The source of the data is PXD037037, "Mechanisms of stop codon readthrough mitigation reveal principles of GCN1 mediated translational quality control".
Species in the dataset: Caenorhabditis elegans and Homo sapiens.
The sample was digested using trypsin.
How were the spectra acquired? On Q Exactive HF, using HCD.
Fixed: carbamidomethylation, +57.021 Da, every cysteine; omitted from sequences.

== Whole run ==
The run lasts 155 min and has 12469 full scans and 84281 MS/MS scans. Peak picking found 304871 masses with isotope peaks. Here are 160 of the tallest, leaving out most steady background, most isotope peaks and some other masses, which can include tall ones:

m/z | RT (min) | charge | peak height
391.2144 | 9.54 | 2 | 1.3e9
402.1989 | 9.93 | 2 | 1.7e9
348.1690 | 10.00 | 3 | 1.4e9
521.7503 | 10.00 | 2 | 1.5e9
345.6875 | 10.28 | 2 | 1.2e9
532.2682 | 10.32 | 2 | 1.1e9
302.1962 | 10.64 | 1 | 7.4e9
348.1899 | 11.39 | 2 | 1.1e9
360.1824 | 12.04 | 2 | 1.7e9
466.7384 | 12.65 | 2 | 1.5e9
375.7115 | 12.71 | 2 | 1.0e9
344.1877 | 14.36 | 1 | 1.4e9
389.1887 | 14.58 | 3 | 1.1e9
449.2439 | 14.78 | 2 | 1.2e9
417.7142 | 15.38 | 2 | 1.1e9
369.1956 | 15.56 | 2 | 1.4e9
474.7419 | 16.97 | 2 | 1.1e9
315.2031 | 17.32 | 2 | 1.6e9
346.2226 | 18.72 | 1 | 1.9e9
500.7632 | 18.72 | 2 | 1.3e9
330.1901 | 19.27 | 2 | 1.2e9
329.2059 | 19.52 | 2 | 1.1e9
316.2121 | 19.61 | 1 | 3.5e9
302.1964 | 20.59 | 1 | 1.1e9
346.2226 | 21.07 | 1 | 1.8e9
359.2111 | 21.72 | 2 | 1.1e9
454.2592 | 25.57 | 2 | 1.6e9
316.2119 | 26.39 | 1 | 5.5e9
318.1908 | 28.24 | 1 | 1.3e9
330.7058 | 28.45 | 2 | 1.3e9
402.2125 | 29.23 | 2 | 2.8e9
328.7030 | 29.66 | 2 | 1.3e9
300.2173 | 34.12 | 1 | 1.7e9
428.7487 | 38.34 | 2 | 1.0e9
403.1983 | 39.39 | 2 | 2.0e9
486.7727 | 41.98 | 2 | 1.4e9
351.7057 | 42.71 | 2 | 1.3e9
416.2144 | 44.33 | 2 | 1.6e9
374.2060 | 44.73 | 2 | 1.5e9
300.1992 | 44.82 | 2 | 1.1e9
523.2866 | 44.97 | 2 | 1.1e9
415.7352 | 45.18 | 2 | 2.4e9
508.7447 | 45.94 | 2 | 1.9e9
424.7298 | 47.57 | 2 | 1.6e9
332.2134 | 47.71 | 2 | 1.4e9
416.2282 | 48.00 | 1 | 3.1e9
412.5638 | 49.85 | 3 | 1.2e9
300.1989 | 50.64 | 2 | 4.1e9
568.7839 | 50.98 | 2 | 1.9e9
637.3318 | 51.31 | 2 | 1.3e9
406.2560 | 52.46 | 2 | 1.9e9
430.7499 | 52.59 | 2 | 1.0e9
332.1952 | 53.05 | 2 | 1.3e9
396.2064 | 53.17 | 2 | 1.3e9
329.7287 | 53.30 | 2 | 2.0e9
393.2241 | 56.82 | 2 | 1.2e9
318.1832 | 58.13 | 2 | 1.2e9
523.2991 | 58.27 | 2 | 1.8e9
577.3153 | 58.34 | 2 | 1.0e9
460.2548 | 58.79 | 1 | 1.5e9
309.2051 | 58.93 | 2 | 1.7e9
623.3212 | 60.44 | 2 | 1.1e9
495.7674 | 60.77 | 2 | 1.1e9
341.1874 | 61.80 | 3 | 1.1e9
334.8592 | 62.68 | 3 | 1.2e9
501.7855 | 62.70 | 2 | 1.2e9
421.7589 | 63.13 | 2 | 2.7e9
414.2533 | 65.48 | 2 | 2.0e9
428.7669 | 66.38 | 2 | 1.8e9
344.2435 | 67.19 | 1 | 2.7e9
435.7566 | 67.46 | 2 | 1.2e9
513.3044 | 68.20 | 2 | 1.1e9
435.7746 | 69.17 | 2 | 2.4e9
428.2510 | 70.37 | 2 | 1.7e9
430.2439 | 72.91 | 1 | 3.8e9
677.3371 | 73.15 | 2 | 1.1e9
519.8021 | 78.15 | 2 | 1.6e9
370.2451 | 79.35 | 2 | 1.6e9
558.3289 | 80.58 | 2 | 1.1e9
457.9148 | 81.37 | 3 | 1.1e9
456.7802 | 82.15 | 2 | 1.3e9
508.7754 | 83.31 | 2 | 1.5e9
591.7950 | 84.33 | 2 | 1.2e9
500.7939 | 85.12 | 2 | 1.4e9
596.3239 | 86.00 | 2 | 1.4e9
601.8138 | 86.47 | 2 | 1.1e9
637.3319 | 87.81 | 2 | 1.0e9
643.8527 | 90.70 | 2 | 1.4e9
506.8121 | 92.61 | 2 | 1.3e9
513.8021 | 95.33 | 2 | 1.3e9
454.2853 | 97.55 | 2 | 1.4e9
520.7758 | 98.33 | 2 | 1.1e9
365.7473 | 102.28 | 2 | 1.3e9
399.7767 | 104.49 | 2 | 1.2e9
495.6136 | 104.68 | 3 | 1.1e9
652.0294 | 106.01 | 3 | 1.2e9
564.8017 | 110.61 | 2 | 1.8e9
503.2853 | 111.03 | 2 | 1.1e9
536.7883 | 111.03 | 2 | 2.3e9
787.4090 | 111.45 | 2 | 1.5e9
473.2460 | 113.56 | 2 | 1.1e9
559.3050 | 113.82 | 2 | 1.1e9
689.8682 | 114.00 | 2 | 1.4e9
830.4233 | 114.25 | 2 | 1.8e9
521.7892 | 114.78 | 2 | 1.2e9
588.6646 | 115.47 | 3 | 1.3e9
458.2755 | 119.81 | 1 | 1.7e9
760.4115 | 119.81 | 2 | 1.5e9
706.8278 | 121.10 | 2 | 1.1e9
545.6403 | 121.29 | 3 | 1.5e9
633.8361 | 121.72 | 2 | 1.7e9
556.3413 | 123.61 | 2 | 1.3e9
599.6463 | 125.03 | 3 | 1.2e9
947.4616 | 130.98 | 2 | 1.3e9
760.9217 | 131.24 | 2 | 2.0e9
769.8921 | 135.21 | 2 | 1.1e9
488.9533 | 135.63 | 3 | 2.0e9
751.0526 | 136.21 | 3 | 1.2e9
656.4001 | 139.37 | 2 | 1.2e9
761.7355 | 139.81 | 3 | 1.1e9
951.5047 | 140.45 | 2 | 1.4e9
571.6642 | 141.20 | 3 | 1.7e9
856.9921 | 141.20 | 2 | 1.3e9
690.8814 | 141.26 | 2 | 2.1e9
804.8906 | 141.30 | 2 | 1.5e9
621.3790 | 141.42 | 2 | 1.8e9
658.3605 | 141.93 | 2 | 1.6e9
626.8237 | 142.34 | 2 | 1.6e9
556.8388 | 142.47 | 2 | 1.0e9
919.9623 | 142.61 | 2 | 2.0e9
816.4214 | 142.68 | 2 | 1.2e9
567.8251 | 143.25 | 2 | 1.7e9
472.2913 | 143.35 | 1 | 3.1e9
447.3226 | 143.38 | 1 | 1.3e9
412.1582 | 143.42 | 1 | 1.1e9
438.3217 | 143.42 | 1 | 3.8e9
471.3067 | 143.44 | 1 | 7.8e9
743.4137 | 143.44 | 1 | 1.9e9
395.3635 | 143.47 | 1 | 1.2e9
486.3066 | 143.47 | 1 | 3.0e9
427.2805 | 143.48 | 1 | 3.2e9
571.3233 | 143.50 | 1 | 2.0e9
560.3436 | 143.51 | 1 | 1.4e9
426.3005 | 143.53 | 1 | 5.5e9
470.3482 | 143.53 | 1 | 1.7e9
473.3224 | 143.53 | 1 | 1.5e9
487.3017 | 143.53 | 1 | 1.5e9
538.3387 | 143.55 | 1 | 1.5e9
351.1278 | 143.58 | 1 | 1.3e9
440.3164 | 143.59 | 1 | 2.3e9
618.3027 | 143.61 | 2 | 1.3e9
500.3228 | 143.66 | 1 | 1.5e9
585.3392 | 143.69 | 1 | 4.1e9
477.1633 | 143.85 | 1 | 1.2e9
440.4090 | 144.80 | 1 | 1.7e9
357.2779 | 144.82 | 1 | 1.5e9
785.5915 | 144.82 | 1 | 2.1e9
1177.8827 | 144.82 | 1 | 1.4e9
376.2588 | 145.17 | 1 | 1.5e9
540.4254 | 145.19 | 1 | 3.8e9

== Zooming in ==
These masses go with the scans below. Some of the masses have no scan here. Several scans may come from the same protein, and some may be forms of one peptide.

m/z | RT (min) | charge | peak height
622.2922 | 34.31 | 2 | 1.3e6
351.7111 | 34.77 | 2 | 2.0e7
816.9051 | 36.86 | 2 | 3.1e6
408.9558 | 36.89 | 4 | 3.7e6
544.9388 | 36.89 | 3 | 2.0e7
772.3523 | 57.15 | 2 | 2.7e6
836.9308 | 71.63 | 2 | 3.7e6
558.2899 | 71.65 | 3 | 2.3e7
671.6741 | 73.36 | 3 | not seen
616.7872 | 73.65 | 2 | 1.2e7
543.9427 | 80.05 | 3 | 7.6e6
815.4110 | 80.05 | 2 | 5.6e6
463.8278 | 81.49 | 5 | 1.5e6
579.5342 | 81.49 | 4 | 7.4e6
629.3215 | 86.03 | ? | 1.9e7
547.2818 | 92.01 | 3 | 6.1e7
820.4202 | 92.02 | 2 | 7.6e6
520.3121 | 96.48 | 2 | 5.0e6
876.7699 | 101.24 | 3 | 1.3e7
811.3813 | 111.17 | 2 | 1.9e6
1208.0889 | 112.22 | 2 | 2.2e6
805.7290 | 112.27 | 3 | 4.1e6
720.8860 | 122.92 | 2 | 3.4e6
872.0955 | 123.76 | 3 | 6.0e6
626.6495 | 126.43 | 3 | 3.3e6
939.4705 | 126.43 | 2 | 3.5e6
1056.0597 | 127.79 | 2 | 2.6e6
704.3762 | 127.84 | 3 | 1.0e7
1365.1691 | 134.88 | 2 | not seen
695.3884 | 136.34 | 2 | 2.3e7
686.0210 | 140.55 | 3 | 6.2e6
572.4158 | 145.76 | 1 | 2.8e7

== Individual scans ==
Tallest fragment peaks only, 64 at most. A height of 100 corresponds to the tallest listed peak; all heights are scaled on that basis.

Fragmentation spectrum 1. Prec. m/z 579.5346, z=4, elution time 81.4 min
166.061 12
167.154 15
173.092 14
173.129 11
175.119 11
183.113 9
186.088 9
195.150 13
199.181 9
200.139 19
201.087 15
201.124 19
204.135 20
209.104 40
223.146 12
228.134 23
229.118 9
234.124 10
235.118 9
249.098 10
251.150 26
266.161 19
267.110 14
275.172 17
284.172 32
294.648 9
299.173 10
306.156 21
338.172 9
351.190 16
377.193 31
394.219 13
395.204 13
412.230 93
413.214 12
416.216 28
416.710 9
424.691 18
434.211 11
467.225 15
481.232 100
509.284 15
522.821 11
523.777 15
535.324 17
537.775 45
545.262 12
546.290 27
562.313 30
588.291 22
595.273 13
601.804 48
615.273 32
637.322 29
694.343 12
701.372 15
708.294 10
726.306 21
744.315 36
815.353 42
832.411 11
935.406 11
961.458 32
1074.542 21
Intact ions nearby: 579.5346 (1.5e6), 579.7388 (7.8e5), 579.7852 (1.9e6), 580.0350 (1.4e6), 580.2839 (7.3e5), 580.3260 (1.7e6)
Possible sequences: {"IHEAHLMEIQANLAESDEHK": 0.99}
From: Myosin-11 (nmy-1, Q20641)
Fragment ions: 173.092 = internal-EA-CO | 186.088 = internal-AN | 200.139 = internal-NL-CO | 201.087 = internal-EA | 209.104 = internal-AH | 228.134 = internal-NL | 249.098 = internal-HE-H2O | 251.150 = b2 | 266.161 = y2-H2O | 267.110 = internal-HE | 284.172 = y2 | 294.648 = b5 2+ | 299.173 = internal-ANL | 351.190 = b6 2+ | 395.204 = y3-H2O | 413.214 = y3 | 416.710 = b7 2+ | 481.232 = b8 2+ | 537.775 = b9 2+ | 588.291 = b5 | 601.804 = b10 2+ | 615.273 = y5 | 637.322 = b11 2+ | 694.343 = b12 2+ | 701.372 = b6 | 726.306 = y6-H2O | 744.315 = y6 | 815.353 = y7 | 832.411 = b7 | 961.458 = b8 | 1074.542 = b9

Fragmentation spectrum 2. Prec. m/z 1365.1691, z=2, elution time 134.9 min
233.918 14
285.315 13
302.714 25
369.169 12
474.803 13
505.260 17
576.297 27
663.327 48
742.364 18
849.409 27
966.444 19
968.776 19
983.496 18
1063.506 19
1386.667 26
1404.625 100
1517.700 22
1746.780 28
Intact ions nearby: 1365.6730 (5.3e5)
Possible sequences: {"LPSTTQNQLGTALPDEDVWSATEQK": 0.90}
From: DnaJ homolog subfamily C member 2 (dnj-11, Q94216)
Fragment ions: 505.260 = y4 | 576.297 = y5 | 663.327 = y6 | 742.364 = b7 | 849.409 = y7 | 1063.506 = y9 | 1404.625 = y12 | 1517.700 = y13

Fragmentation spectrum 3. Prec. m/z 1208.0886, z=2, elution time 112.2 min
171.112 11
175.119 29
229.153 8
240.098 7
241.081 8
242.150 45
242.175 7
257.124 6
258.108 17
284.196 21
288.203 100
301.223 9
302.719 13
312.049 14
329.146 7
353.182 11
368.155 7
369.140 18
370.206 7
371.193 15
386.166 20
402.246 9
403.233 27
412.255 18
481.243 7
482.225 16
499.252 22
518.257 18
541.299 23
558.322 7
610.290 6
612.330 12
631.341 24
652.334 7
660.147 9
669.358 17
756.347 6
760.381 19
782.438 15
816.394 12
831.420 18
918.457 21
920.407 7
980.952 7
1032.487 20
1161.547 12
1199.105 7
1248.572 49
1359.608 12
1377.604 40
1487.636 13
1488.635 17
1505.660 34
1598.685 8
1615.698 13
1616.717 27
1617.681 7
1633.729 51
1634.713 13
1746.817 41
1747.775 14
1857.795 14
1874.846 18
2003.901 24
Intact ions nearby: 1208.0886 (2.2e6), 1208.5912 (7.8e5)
Possible sequences: {"AVIQEQLQQESENSAELDDIR": 0.99}
From: Myosin-11 (nmy-1, Q20641)
Fragment ions: 171.112 = b2 | 175.119 = y1 | 240.098 = internal-QE-H2O | 242.150 = internal-IQ | 257.124 = internal-QQ | 258.108 = internal-QE | 284.196 = b3 | 288.203 = y2 | 353.182 = internal-IQE-H2O | 368.155 = internal-QEQ-H2O | 370.206 = internal-QLQ | 371.193 = internal-IQE | 386.166 = internal-QEQ | 403.233 = y3 | 412.255 = b4 | 499.252 = internal-IQEQ | 518.257 = y4 | 541.299 = b5 | 631.341 = y5 | 652.334 = b6-NH3 | 669.358 = b6 | 760.381 = y6 | 782.438 = b7 | 831.420 = y7 | 918.457 = y8 | 1032.487 = y9 | 1161.547 = y10 | 1248.572 = y11 | 1359.608 = y12-H2O | 1377.604 = y12 | 1487.636 = y13-H2O | 1488.635 = y13-NH3 | 1505.660 = y13 | 1615.698 = y14-H2O | 1616.717 = y14-NH3 | 1633.729 = y14 | 1746.817 = y15 | 1874.846 = y16 | 2003.901 = y17

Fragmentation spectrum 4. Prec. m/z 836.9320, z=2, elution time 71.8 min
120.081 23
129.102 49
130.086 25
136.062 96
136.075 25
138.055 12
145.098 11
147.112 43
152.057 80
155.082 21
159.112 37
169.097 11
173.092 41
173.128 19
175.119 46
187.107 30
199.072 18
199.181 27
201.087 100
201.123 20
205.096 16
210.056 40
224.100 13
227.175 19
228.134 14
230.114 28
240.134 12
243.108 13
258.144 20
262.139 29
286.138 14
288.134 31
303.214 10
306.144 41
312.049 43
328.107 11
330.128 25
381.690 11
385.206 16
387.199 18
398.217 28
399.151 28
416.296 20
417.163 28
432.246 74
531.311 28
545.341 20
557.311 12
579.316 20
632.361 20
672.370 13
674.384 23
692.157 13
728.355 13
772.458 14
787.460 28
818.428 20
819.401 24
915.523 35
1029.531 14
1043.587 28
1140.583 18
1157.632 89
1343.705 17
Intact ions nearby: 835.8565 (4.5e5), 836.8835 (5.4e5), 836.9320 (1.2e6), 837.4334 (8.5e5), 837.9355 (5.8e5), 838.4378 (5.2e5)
Possible sequences: {"AEESVNQQLEELRK": 0.99}
From: Myosin-11 (nmy-1, Q20641)
Fragment ions: 129.102 = y1-H2O | 130.086 = y1-NH3 | 147.112 = y1 | 173.092 = a2 | 201.087 = b2 | 303.214 = y2 | 330.128 = b3 | 399.151 = b4-H2O | 416.296 = y3 | 417.163 = b4 | 545.341 = y4 | 579.316 = y9 2+ | 672.370 = y11 2+ | 674.384 = y5 | 787.460 = y6 | 915.523 = y7 | 1043.587 = y8 | 1140.583 = y9-NH3 | 1157.632 = y9 | 1343.705 = y11

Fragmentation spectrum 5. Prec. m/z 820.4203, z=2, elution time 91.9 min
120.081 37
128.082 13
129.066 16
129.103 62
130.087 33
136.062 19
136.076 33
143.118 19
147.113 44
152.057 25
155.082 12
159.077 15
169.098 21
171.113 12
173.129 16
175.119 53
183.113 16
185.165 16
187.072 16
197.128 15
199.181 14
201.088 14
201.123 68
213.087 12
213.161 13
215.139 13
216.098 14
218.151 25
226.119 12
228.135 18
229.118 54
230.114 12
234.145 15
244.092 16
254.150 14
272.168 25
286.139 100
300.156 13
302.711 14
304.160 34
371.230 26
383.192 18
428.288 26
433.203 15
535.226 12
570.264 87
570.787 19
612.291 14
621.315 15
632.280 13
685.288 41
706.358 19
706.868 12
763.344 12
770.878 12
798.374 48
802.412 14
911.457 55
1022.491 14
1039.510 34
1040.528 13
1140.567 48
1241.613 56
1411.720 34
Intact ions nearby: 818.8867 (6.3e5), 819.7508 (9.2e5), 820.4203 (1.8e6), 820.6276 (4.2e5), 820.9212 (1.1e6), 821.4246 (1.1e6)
Possible sequences: {"VEGLTTQLLDHEER": 0.99}
From: Myosin-11 (nmy-1, Q20641)
Fragment ions: 143.118 = internal-GL-CO | 159.077 = internal-EG-CO | 171.113 = internal-GL | 175.119 = y1 | 187.072 = internal-EG | 197.128 = internal-LT-H2O | 201.123 = a2 | 215.139 = internal-LT | 229.118 = b2 | 230.114 = internal-TQ | 286.139 = b3 | 300.156 = internal-EGL | 304.160 = y2 | 433.203 = y3 | 570.264 = y4 | 570.787 = y9 2+ | 621.315 = y10 2+ | 685.288 = y5 | 706.358 = y12 2+ | 770.878 = y13 2+ | 798.374 = y6 | 911.457 = y7 | 1022.491 = y8-NH3 | 1039.510 = y8 | 1140.567 = y9 | 1241.613 = y10 | 1411.720 = y12

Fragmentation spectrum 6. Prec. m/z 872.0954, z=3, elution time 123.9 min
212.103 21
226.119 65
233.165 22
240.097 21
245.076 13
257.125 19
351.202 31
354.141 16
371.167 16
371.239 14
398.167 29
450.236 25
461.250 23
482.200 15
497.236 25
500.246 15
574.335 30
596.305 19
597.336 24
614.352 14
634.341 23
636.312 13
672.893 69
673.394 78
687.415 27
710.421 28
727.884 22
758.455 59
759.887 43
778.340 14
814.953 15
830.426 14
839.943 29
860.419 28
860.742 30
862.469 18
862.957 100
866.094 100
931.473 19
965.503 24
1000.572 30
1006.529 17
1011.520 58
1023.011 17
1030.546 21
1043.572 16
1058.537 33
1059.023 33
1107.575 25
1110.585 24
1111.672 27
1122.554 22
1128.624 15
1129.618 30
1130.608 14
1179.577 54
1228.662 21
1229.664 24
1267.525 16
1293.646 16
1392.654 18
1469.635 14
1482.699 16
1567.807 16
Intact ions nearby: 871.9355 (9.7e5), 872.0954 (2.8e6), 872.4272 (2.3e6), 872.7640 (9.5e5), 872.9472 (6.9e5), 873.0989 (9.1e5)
Possible sequences: {"QQNQADQERADMAQEIALLQASR": 0.99}
From: Myosin-11 (nmy-1, Q20641)
Fragment ions: 240.097 = b2-NH3 | 257.125 = b2 | 354.141 = b3-NH3 | 371.167 = b3 | 461.250 = y4 | 482.200 = b4-NH3 | 574.335 = y5 | 687.415 = y6 | 758.455 = y7 | 866.094 = precursor-H2O 3+ | 965.503 = y17 2+ | 1000.572 = y9 | 1023.011 = y18 2+ | 1058.537 = y19 2+ | 1122.554 = y20 2+ | 1128.624 = y10 | 1179.577 = y21 2+ | 1267.525 = b11-NH3 | 1469.635 = b13-NH3
Likely also present: FLDEQVGEDLPEPVR [z=2] - 371.239 = y3 | 597.336 = y5 | 710.421 = y6 | 1011.520 = y9 | 1110.585 = y10

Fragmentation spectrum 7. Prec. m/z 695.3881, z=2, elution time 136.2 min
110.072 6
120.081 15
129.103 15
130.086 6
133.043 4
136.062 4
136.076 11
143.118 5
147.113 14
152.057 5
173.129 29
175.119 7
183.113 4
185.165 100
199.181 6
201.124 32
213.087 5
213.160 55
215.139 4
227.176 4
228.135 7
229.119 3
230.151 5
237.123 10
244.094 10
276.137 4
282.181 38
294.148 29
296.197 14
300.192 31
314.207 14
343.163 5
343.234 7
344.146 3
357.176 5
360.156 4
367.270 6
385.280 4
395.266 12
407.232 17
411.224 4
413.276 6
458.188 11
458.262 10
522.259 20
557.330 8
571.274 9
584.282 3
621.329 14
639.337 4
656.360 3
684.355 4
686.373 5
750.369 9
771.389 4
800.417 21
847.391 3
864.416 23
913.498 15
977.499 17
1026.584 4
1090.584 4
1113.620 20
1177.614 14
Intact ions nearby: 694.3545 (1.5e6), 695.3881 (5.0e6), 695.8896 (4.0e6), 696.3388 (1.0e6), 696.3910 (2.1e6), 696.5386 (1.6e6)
Possible sequences: {"VLSLLNEVDIM(ox)K": 0.99}
From: Myosin-11 (nmy-1, Q20641)
Fragment ions: 129.103 = y1-H2O | 130.086 = y1-NH3 | 147.113 = y1 | 173.129 = internal-LS-CO | 183.113 = internal-LS-H2O | 185.165 = a2 | 199.181 = internal-LL-CO | 201.124 = internal-LS | 213.160 = b2 | 227.176 = internal-LL | 228.135 = internal-LN | 229.119 = internal-EV | 230.151 = y2-CH4SO | 244.094 = internal-NE | 276.137 = y2-H2O | 282.181 = b3-H2O | 294.148 = y2 | 296.197 = internal-LSL-H2O | 300.192 = b3 | 314.207 = internal-LSL | 343.163 = internal-NEV | 343.234 = y3-CH4SO | 344.146 = internal-EVD | 357.176 = internal-LNE | 385.280 = a4 | 395.266 = b4-H2O | 407.232 = y3 | 413.276 = b4 | 458.188 = internal-NEVD | 458.262 = y4-CH4SO | 522.259 = y4 | 557.330 = y5-CH4SO | 621.329 = y5 | 686.373 = y6-CH4SO | 750.369 = y6 | 800.417 = y7-CH4SO | 847.391 = y7-NH3 | 864.416 = y7 | 913.498 = y8-CH4SO | 977.499 = y8 | 1026.584 = y9-CH4SO | 1090.584 = y9 | 1113.620 = y10-CH4SO | 1177.614 = y10

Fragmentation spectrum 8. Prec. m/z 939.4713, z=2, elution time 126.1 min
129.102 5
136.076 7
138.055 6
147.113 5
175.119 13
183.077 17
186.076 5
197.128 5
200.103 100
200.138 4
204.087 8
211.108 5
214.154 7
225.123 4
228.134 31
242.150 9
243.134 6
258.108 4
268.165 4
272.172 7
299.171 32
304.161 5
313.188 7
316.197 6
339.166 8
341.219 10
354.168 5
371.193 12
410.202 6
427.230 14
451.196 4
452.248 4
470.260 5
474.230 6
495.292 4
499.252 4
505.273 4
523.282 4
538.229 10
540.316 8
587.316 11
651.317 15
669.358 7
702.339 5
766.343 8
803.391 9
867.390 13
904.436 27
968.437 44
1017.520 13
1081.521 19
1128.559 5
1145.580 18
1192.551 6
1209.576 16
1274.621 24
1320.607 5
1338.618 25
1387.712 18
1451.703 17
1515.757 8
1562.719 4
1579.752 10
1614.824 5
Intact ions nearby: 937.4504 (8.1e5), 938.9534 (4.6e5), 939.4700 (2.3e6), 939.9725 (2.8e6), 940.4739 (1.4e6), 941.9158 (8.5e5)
Possible sequences: {"AQVQLEQITTDLSM(ox)ER": 0.99}
From: Myosin-11 (nmy-1, Q20641)
Fragment ions: 175.119 = y1 | 183.077 = b2-NH3 | 200.103 = b2 | 200.138 = internal-QV-CO | 214.154 = internal-QL-CO | 225.123 = internal-LE-H2O | 228.134 = internal-QV | 242.150 = internal-QL | 243.134 = internal-LE | 258.108 = internal-EQ | 299.171 = b3 | 304.161 = y2 | 341.219 = internal-VQL | 371.193 = internal-QLE | 410.202 = b4-NH3 | 427.230 = b4 | 451.196 = y3 | 470.260 = internal-VQLE | 474.230 = y4-CH4SO | 499.252 = internal-QLEQ | 523.282 = b5-NH3 | 538.229 = y4 | 540.316 = b5 | 587.316 = y5-CH4SO | 651.317 = y5 | 669.358 = b6 | 702.339 = y6-CH4SO | 766.343 = y6 | 803.391 = y7-CH4SO | 867.390 = y7 | 904.436 = y8-CH4SO | 968.437 = y8 | 1017.520 = y9-CH4SO | 1081.521 = y9 | 1145.580 = y10-CH4SO | 1192.551 = y10-NH3 | 1209.576 = y10 | 1274.621 = y11-CH4SO | 1320.607 = y11-H2O | 1338.618 = y11 | 1387.712 = y12-CH4SO | 1451.703 = y12 | 1515.757 = y13-CH4SO | 1579.752 = y13

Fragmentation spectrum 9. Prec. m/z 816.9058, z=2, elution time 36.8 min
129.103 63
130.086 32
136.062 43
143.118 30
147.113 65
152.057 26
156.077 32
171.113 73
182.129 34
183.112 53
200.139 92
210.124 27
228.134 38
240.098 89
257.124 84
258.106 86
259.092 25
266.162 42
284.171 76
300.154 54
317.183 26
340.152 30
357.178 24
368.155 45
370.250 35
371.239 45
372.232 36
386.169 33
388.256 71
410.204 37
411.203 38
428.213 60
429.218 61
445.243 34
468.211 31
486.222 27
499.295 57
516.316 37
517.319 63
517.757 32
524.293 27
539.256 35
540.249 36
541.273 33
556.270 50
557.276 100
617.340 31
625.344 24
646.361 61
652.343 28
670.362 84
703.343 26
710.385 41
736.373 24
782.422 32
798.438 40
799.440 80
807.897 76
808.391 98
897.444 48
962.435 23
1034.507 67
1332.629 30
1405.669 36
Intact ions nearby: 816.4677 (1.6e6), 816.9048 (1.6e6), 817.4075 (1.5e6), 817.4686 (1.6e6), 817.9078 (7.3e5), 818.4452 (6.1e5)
Possible sequences: {"QVEELHDQIEQHK": 0.99}
From: Myosin-11 (nmy-1, Q20641)
Fragment ions: 129.103 = y1-H2O | 130.086 = y1-NH3 | 147.113 = y1 | 200.139 = a2 | 210.124 = b2-H2O | 228.134 = b2 | 266.162 = y2-H2O | 284.171 = y2 | 340.152 = b3-NH3 | 357.178 = b3 | 468.211 = b4-H2O | 486.222 = b4 | 517.757 = y8 2+ | 541.273 = y4 | 703.343 = y11 2+ | 736.373 = b6 | 782.422 = y6 | 807.897 = precursor-H2O 2+ | 808.391 = precursor-NH3 2+ | 897.444 = y7 | 962.435 = b8-NH3 | 1034.507 = y8 | 1332.629 = b11-NH3 | 1405.669 = y11

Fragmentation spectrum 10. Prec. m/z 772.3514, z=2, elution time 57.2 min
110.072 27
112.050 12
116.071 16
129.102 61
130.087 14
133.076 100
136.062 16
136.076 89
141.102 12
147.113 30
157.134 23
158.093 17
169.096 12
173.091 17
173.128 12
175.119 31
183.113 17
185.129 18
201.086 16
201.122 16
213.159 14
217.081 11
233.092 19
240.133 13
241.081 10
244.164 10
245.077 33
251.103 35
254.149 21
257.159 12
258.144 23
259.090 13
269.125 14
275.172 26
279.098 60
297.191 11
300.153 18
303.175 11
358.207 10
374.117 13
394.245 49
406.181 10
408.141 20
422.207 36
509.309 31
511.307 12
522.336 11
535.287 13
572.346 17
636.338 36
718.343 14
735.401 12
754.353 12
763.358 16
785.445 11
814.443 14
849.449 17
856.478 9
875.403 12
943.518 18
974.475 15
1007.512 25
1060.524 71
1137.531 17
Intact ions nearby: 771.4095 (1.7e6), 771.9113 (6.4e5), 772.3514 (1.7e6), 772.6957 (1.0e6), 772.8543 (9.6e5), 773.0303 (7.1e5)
Possible sequences: {"YDEESANVTLM(ox)QK": 0.99}
From: Myosin-11 (nmy-1, Q20641)
Fragment ions: 129.102 = y1-H2O | 130.087 = y1-NH3 | 136.076 = imm. Y | 147.113 = y1 | 251.103 = a2 | 257.159 = y2-H2O | 258.144 = y2-NH3 | 275.172 = y2 | 279.098 = b2 | 358.207 = y3-CH4SO | 374.117 = internal-DEE | 408.141 = b3 | 422.207 = y3 | 535.287 = y4 | 636.338 = y5 | 735.401 = y6 | 849.449 = y7 | 943.518 = y9-CH4SO | 1007.512 = y9

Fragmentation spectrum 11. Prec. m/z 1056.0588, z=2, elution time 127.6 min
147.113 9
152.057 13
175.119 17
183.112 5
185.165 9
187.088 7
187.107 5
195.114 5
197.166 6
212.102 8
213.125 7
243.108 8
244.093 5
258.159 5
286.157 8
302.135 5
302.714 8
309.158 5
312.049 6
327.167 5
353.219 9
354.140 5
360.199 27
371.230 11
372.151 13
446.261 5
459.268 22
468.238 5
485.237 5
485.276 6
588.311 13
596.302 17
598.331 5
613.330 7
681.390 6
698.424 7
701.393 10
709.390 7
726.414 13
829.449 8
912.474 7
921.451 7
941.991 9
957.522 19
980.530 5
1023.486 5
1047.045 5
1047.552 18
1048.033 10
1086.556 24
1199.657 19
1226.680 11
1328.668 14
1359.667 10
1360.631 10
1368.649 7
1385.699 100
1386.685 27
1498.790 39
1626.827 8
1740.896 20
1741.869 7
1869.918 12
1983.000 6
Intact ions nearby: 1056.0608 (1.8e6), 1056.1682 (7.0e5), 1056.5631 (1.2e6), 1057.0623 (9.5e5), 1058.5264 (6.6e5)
Possible sequences: {"KIENQIGELEQQLEVANR": 0.99}
From: Myosin-11 (nmy-1, Q20641)
Fragment ions: 175.119 = y1 | 243.108 = internal-NQ | 244.093 = internal-EN | 353.219 = b3-H2O | 354.140 = internal-ENQ-H2O | 360.199 = y3 | 371.230 = b3 | 372.151 = internal-ENQ | 459.268 = y4 | 468.238 = b4-NH3 | 485.237 = internal-IENQ | 485.276 = b4 | 588.311 = y5 | 596.302 = b5-NH3 | 613.330 = b5 | 701.393 = y6 | 709.390 = b6-NH3 | 726.414 = b6 | 829.449 = y7 | 912.474 = b8 | 957.522 = y8 | 1047.045 = precursor-H2O 2+ | 1047.552 = precursor-NH3 2+ | 1086.556 = y9 | 1199.657 = y10 | 1328.668 = y11 | 1368.649 = y12-NH3 | 1385.699 = y12 | 1498.790 = y13 | 1626.827 = y14 | 1740.896 = y15 | 1869.918 = y16 | 1983.000 = y17

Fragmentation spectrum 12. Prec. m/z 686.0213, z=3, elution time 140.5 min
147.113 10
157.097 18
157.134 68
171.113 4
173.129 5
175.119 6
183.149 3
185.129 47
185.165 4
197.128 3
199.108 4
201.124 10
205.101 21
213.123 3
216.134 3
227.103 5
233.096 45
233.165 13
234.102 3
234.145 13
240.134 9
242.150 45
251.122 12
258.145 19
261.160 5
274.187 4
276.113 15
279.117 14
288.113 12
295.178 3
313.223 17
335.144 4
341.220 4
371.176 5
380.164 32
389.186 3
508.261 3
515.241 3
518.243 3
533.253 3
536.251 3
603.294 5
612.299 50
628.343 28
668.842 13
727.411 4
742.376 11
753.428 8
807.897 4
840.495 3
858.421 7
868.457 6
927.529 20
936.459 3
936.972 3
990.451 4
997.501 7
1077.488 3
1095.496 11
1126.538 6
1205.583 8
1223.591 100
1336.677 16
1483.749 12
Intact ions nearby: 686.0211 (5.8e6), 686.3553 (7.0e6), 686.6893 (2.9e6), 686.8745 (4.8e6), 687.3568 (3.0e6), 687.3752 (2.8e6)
Possible sequences: unidentified

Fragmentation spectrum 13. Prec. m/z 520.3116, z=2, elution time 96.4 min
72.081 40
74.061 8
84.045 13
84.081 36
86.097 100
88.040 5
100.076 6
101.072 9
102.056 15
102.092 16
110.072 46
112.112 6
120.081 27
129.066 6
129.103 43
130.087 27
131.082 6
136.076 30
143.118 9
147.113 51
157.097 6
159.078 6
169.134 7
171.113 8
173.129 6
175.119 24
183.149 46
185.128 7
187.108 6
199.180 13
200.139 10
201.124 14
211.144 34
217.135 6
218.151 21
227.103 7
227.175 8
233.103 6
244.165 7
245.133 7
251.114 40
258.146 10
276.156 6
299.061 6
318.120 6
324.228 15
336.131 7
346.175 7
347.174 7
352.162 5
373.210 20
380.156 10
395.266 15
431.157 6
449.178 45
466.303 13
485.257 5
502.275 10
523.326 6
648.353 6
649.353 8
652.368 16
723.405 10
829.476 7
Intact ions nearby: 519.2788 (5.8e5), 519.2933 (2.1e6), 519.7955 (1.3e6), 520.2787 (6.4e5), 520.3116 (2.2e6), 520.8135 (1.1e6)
Possible sequences: {"LPALQEAGLK": 0.95}
From: Isoform 3 of 55 kDa erythrocyte membrane protein (MPP1, Q00013-3, Homo sapiens)
Fragment ions: 84.045 = imm. E-H2O | 84.081 = imm. K-NH3 | 86.097 = imm. L/I | 101.072 = imm. Q | 102.056 = imm. E | 129.103 = y1-H2O | 130.087 = y1-NH3 | 147.113 = y1 | 183.149 = a2 | 211.144 = b2 | 395.266 = b4 | 523.326 = b5 | 652.368 = b6 | 723.405 = b7 | 829.476 = y8

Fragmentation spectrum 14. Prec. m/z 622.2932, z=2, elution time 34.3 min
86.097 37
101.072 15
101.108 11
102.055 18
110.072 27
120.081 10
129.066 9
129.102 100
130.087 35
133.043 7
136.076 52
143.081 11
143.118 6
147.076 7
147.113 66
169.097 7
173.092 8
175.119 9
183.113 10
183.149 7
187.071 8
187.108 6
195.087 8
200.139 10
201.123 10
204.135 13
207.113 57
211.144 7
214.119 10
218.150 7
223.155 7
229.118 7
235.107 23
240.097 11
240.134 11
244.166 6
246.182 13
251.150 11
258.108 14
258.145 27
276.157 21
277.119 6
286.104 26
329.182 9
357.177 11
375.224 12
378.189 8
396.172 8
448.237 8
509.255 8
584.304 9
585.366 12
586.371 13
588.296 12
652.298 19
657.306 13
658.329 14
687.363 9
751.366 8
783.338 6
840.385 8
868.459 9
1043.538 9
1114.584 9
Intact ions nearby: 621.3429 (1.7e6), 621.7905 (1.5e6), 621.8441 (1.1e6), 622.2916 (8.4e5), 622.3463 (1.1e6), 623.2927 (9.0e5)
Possible sequences: {"AYEQVGM(ox)SDVK selected as M+1": 0.99}
From: DnaJ homolog subfamily C member 2 (dnj-11, Q94216)
Fragment ions: 101.072 = imm. Q | 101.108 = imm. K | 102.055 = imm. E | 129.102 = y1-H2O | 130.087 = y1-NH3 | 136.076 = imm. Y | 147.113 = y1 | 207.113 = a2 | 235.107 = b2 | 246.182 = y2 | 357.177 = internal-EQV | 448.237 = y4 | 588.296 = y6-CH4SO | 652.298 = y6 | 687.363 = y7-CH4SO | 751.366 = y7

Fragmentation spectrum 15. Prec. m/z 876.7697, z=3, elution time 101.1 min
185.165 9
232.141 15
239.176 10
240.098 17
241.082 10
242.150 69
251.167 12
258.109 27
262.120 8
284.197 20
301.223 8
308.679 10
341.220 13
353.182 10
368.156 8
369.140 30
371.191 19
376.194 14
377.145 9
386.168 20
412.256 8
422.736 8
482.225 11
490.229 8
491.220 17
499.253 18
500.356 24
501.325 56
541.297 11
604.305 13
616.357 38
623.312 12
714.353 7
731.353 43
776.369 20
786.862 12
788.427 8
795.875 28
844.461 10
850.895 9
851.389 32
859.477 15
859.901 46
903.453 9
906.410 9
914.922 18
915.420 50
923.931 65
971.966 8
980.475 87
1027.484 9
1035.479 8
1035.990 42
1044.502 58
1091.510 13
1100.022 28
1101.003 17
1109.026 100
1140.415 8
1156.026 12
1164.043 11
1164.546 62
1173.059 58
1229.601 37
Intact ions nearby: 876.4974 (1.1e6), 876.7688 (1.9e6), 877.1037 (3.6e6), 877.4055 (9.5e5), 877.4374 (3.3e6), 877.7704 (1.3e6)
Relative to scan 3, the neutral mass is about 213.12 Da heavier. Shared peaks include that scan's b3, b4 and b5. Shifted by that mass: scan 3's y2 to 501.325 (y4 here), y3 to 616.357 (y5 here), y5 to 844.461 (y7 here).
Possible sequences: {"AVIQEQLQQESENSAELDDIRGR": 0.99}
From: Myosin-11 (nmy-1, Q20641)
Fragment ions: 232.141 = y2 | 240.098 = internal-QE-H2O | 242.150 = internal-IQ | 251.167 = y4 2+ | 258.109 = internal-QE | 284.197 = b3 | 308.679 = y5 2+ | 341.220 = internal-VIQ | 353.182 = internal-IQE-H2O | 368.156 = internal-QEQ-H2O | 371.191 = internal-IQE | 386.168 = internal-QEQ | 412.256 = b4 | 422.736 = y7 2+ | 499.253 = internal-IQEQ | 501.325 = y4 | 541.297 = b5 | 616.357 = y5 | 623.312 = y11 2+ | 714.353 = y6-NH3 | 731.353 = y13 2+ | 786.862 = y14-H2O 2+ | 795.875 = y14 2+ | 844.461 = y7 | 850.895 = y15-H2O 2+ | 851.389 = y15-NH3 2+ | 859.901 = y15 2+ | 914.922 = y16-H2O 2+ | 915.420 = y16-NH3 2+ | 923.931 = y16 2+ | 971.966 = y17-NH3 2+ | 980.475 = y17 2+ | 1035.990 = y18-NH3 2+ | 1044.502 = y18 2+ | 1100.022 = y19-H2O 2+ | 1109.026 = y19 2+ | 1164.043 = y20-H2O 2+ | 1164.546 = y20-NH3 2+ | 1173.059 = y20 2+ | 1229.601 = y21 2+

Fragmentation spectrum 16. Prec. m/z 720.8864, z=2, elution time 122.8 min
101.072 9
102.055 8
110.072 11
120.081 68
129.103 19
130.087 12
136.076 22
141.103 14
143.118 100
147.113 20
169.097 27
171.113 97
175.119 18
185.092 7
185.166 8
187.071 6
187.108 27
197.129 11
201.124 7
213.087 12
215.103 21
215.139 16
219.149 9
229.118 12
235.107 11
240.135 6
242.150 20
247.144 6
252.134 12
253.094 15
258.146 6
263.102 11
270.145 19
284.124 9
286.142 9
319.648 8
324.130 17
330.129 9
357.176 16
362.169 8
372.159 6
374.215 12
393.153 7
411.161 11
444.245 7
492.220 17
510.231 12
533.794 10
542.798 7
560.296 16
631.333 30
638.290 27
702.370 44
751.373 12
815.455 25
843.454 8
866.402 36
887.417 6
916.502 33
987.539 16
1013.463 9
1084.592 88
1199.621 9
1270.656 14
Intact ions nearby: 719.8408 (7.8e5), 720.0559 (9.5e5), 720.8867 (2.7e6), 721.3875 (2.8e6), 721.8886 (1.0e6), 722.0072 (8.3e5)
Possible sequences: {"AVADPATLAAWAQR": 0.99}
From: Myosin-11 (nmy-1, Q20641)
Fragment ions: 101.072 = imm. Q | 141.103 = internal-PA-CO | 143.118 = a2 | 169.097 = internal-PA | 171.113 = b2 | 175.119 = y1 | 185.092 = internal-DP-CO | 187.071 = internal-AD | 197.129 = internal-TL-H2O | 213.087 = internal-DP | 215.139 = internal-TL | 242.150 = b3 | 252.134 = internal-PAT-H2O | 270.145 = internal-PAT | 284.124 = internal-ADP | 286.142 = internal-VAD | 357.176 = b4 | 374.215 = y3 | 533.794 = y10-H2O 2+ | 542.798 = y10 2+ | 560.296 = y4 | 631.333 = y5 | 702.370 = y6 | 815.455 = y7 | 916.502 = y8 | 987.539 = y9 | 1084.592 = y10 | 1199.621 = y11 | 1270.656 = y12

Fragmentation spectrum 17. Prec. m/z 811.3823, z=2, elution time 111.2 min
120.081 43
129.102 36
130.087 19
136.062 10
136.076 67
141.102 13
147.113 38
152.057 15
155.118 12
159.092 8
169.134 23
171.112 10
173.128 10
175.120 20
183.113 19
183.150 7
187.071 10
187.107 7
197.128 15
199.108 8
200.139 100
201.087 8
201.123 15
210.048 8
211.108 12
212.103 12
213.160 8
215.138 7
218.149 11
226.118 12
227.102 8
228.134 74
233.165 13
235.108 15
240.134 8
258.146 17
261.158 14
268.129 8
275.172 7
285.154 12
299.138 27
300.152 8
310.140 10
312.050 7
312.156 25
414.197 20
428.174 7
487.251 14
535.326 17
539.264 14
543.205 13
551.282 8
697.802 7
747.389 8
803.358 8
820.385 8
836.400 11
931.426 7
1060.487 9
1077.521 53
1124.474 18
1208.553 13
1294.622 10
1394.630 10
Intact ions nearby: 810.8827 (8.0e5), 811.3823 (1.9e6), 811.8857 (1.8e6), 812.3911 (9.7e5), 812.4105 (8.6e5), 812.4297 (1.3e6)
Possible sequences: {"NLGEMPNSEDFLQK": 0.99}
From: RAD50-interacting protein 1 (CELE_Y49E10.21, E1B6W2)
Fragment ions: 120.081 = imm. F | 129.102 = y1-H2O | 130.087 = y1-NH3 | 147.113 = y1 | 171.112 = internal-LG | 187.071 = internal-GE | 200.139 = a2 | 211.108 = b2-NH3 | 212.103 = internal-PN | 228.134 = b2 | 233.165 = internal-FL-CO | 258.146 = y2-NH3 | 261.158 = internal-FL | 268.129 = b3-NH3 | 275.172 = y2 | 285.154 = b3 | 414.197 = b4 | 535.326 = y4 | 539.264 = y9 2+ | 543.205 = internal-PNSED | 1060.487 = y9-NH3 | 1077.521 = y9 | 1208.553 = y10 | 1394.630 = y12

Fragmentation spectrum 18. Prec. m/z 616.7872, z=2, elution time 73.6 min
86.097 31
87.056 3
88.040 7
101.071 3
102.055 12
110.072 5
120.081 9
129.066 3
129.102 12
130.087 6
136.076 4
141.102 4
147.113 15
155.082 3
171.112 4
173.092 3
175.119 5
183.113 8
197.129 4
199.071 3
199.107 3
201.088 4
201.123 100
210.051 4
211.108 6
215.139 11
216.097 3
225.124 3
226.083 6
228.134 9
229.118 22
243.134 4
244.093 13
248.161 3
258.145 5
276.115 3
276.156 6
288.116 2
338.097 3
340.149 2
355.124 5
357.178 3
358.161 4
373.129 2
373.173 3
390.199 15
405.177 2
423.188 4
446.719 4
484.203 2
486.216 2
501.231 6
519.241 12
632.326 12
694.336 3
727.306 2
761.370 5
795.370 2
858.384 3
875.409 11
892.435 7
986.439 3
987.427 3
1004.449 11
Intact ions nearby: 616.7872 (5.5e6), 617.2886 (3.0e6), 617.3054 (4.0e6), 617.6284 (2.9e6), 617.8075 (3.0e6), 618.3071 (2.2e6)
Possible sequences: {"DLENELENEK": 0.99}
From: Myosin-11 (nmy-1, Q20641)
Fragment ions: 86.097 = imm. L/I | 87.056 = imm. N | 88.040 = a1 | 102.055 = imm. E | 129.102 = y1-H2O | 130.087 = y1-NH3 | 147.113 = y1 | 201.123 = a2 | 211.108 = b2-H2O | 215.139 = internal-LE-CO | 216.097 = internal-EN-CO | 225.124 = internal-LE-H2O | 226.083 = internal-EN-H2O | 229.118 = b2 | 243.134 = internal-LE | 244.093 = internal-EN | 258.145 = y2-H2O | 276.156 = y2 | 340.149 = b3-H2O | 357.178 = internal-LEN | 358.161 = b3 | 373.173 = y3-NH3 | 390.199 = y3 | 486.216 = internal-LENE | 501.231 = y4-H2O | 519.241 = y4 | 632.326 = y5 | 761.370 = y6 | 858.384 = y7-NH3 | 875.409 = y7 | 986.439 = y8-H2O | 987.427 = y8-NH3 | 1004.449 = y8

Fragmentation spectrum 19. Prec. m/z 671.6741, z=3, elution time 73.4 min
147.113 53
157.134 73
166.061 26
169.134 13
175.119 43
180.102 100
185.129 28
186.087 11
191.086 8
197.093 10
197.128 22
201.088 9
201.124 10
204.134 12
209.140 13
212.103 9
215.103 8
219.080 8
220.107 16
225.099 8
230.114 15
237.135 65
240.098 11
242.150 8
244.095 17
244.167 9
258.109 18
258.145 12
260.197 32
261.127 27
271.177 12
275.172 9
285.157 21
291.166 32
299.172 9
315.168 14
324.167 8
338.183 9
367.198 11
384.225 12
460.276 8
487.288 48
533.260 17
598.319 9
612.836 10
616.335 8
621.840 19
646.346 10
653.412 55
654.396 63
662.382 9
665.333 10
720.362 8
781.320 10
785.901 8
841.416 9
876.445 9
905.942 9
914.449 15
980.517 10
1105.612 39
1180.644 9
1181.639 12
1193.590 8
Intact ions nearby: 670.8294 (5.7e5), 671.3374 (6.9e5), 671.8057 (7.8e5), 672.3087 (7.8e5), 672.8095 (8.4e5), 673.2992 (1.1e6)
Possible sequences: {"AIEQIQHTMEGKIEEQK selected as M+1": 0.60}
From: Myosin-11 (nmy-1, Q20641), if the peptide is right
Fragment ions: 147.113 = y1 | 157.134 = a2 | 185.129 = b2 | 258.145 = y2-NH3 | 275.172 = y2 | 315.168 = internal-EGK | 533.260 = y4 | 646.346 = y5 | 665.333 = y11 2+ | 720.362 = y12-H2O 2+ | 785.901 = y13 2+ | 841.416 = y14-NH3 2+ | 905.942 = y15-NH3 2+ | 914.449 = y15 2+

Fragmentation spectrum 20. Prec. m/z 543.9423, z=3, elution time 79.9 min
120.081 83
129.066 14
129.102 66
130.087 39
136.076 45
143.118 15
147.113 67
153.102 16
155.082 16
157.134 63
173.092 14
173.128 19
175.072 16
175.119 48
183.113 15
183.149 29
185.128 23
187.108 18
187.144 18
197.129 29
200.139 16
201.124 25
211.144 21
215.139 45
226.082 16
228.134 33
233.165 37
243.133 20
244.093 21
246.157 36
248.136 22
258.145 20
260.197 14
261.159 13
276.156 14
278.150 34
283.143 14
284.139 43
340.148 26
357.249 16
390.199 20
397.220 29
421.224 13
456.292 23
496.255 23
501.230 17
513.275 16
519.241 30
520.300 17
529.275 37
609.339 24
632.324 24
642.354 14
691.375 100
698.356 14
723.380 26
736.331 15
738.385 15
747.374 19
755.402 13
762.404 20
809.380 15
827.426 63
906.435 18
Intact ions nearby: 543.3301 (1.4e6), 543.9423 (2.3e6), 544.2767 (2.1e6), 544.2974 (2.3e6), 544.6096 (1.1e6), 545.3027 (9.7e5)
Against scan 18, the neutral mass is about 397.25 Da heavier. Recurring here: that scan's y1, y2, y3, y4 and y5. Shifted by that mass: scan 18's b3 to 755.402 (b6 here).
Possible sequences: {"QIRDLENELENEK": 0.99}
From: Myosin-11 (nmy-1, Q20641)
Fragment ions: 129.102 = y1-H2O | 130.087 = y1-NH3 | 147.113 = y1 | 248.136 = b4-H2O 2+ | 258.145 = y2-H2O | 276.156 = y2 | 390.199 = y3 | 496.255 = b4-NH3 | 501.230 = y4-H2O | 513.275 = b4 | 519.241 = y4 | 609.339 = b5-NH3 | 632.324 = y5 | 738.385 = b6-NH3 | 755.402 = b6

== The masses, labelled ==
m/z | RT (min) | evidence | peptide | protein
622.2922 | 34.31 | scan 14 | AYEQVGM(ox)SDVK selected as M+1 | dnj-11
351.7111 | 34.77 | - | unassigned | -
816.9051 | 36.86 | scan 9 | QVEELHDQIEQHK | nmy-1
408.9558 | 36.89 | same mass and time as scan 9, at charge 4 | QVEELHDQIEQHK | nmy-1
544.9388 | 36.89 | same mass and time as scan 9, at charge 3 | QVEELHDQIEQHK | nmy-1
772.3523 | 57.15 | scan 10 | YDEESANVTLM(ox)QK | nmy-1
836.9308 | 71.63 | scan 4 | AEESVNQQLEELRK | nmy-1
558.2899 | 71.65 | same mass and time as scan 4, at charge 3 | AEESVNQQLEELRK | nmy-1
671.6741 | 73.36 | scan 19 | AIEQIQHTMEGKIEEQK selected as M+1 (uncertain) | nmy-1, if the peptide is right
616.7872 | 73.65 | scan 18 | DLENELENEK | nmy-1
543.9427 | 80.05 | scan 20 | QIRDLENELENEK | nmy-1
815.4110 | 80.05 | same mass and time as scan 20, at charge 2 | QIRDLENELENEK | nmy-1
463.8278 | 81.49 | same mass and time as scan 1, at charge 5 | IHEAHLMEIQANLAESDEHK | nmy-1
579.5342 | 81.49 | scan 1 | IHEAHLMEIQANLAESDEHK | nmy-1
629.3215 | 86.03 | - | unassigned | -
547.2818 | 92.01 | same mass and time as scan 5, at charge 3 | VEGLTTQLLDHEER | nmy-1
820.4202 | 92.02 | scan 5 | VEGLTTQLLDHEER | nmy-1
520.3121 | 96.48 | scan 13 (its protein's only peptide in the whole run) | LPALQEAGLK | MPP1 (rests on one peptide)
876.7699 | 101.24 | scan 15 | AVIQEQLQQESENSAELDDIRGR | nmy-1
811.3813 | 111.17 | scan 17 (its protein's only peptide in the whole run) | NLGEMPNSEDFLQK | RAD50-interacting protein 1 (E1B6W2) (rests on one peptide)
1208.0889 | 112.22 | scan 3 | AVIQEQLQQESENSAELDDIR | nmy-1
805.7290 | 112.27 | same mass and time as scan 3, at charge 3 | AVIQEQLQQESENSAELDDIR | nmy-1
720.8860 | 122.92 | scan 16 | AVADPATLAAWAQR | nmy-1
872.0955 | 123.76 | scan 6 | QQNQADQERADMAQEIALLQASR | nmy-1
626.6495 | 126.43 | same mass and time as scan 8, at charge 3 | AQVQLEQITTDLSM(ox)ER | nmy-1
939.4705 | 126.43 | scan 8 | AQVQLEQITTDLSM(ox)ER | nmy-1
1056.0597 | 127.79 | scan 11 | KIENQIGELEQQLEVANR | nmy-1
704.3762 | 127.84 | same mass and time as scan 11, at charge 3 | KIENQIGELEQQLEVANR | nmy-1
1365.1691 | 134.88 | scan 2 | LPSTTQNQLGTALPDEDVWSATEQK | dnj-11
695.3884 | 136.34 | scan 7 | VLSLLNEVDIM(ox)K | nmy-1
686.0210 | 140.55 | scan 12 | unassigned | -
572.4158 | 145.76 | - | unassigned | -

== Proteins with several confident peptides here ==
- Scans 1, 3, 4, 5, 6, 7, 8, 9, 10, 11, 15, 16, 18 and 20: 14 peptides of Myosin-11 (nmy-1, Q20641). These scans cover residues 13-26, 889-911, 1007-1020, 1098-1110, 1203-1215, 1224-1246, 1255-1274, 1379-1392, 1482-1493, 1594-1606, 1618-1635 and 1756-1771 of its 1963 residues. Scan 19 may belong here too.
- Scans 2 and 14: 2 peptides of DnaJ homolog subfamily C member 2 (dnj-11, Q94216). These scans cover residues 152-162 and 518-542 of its 589 residues.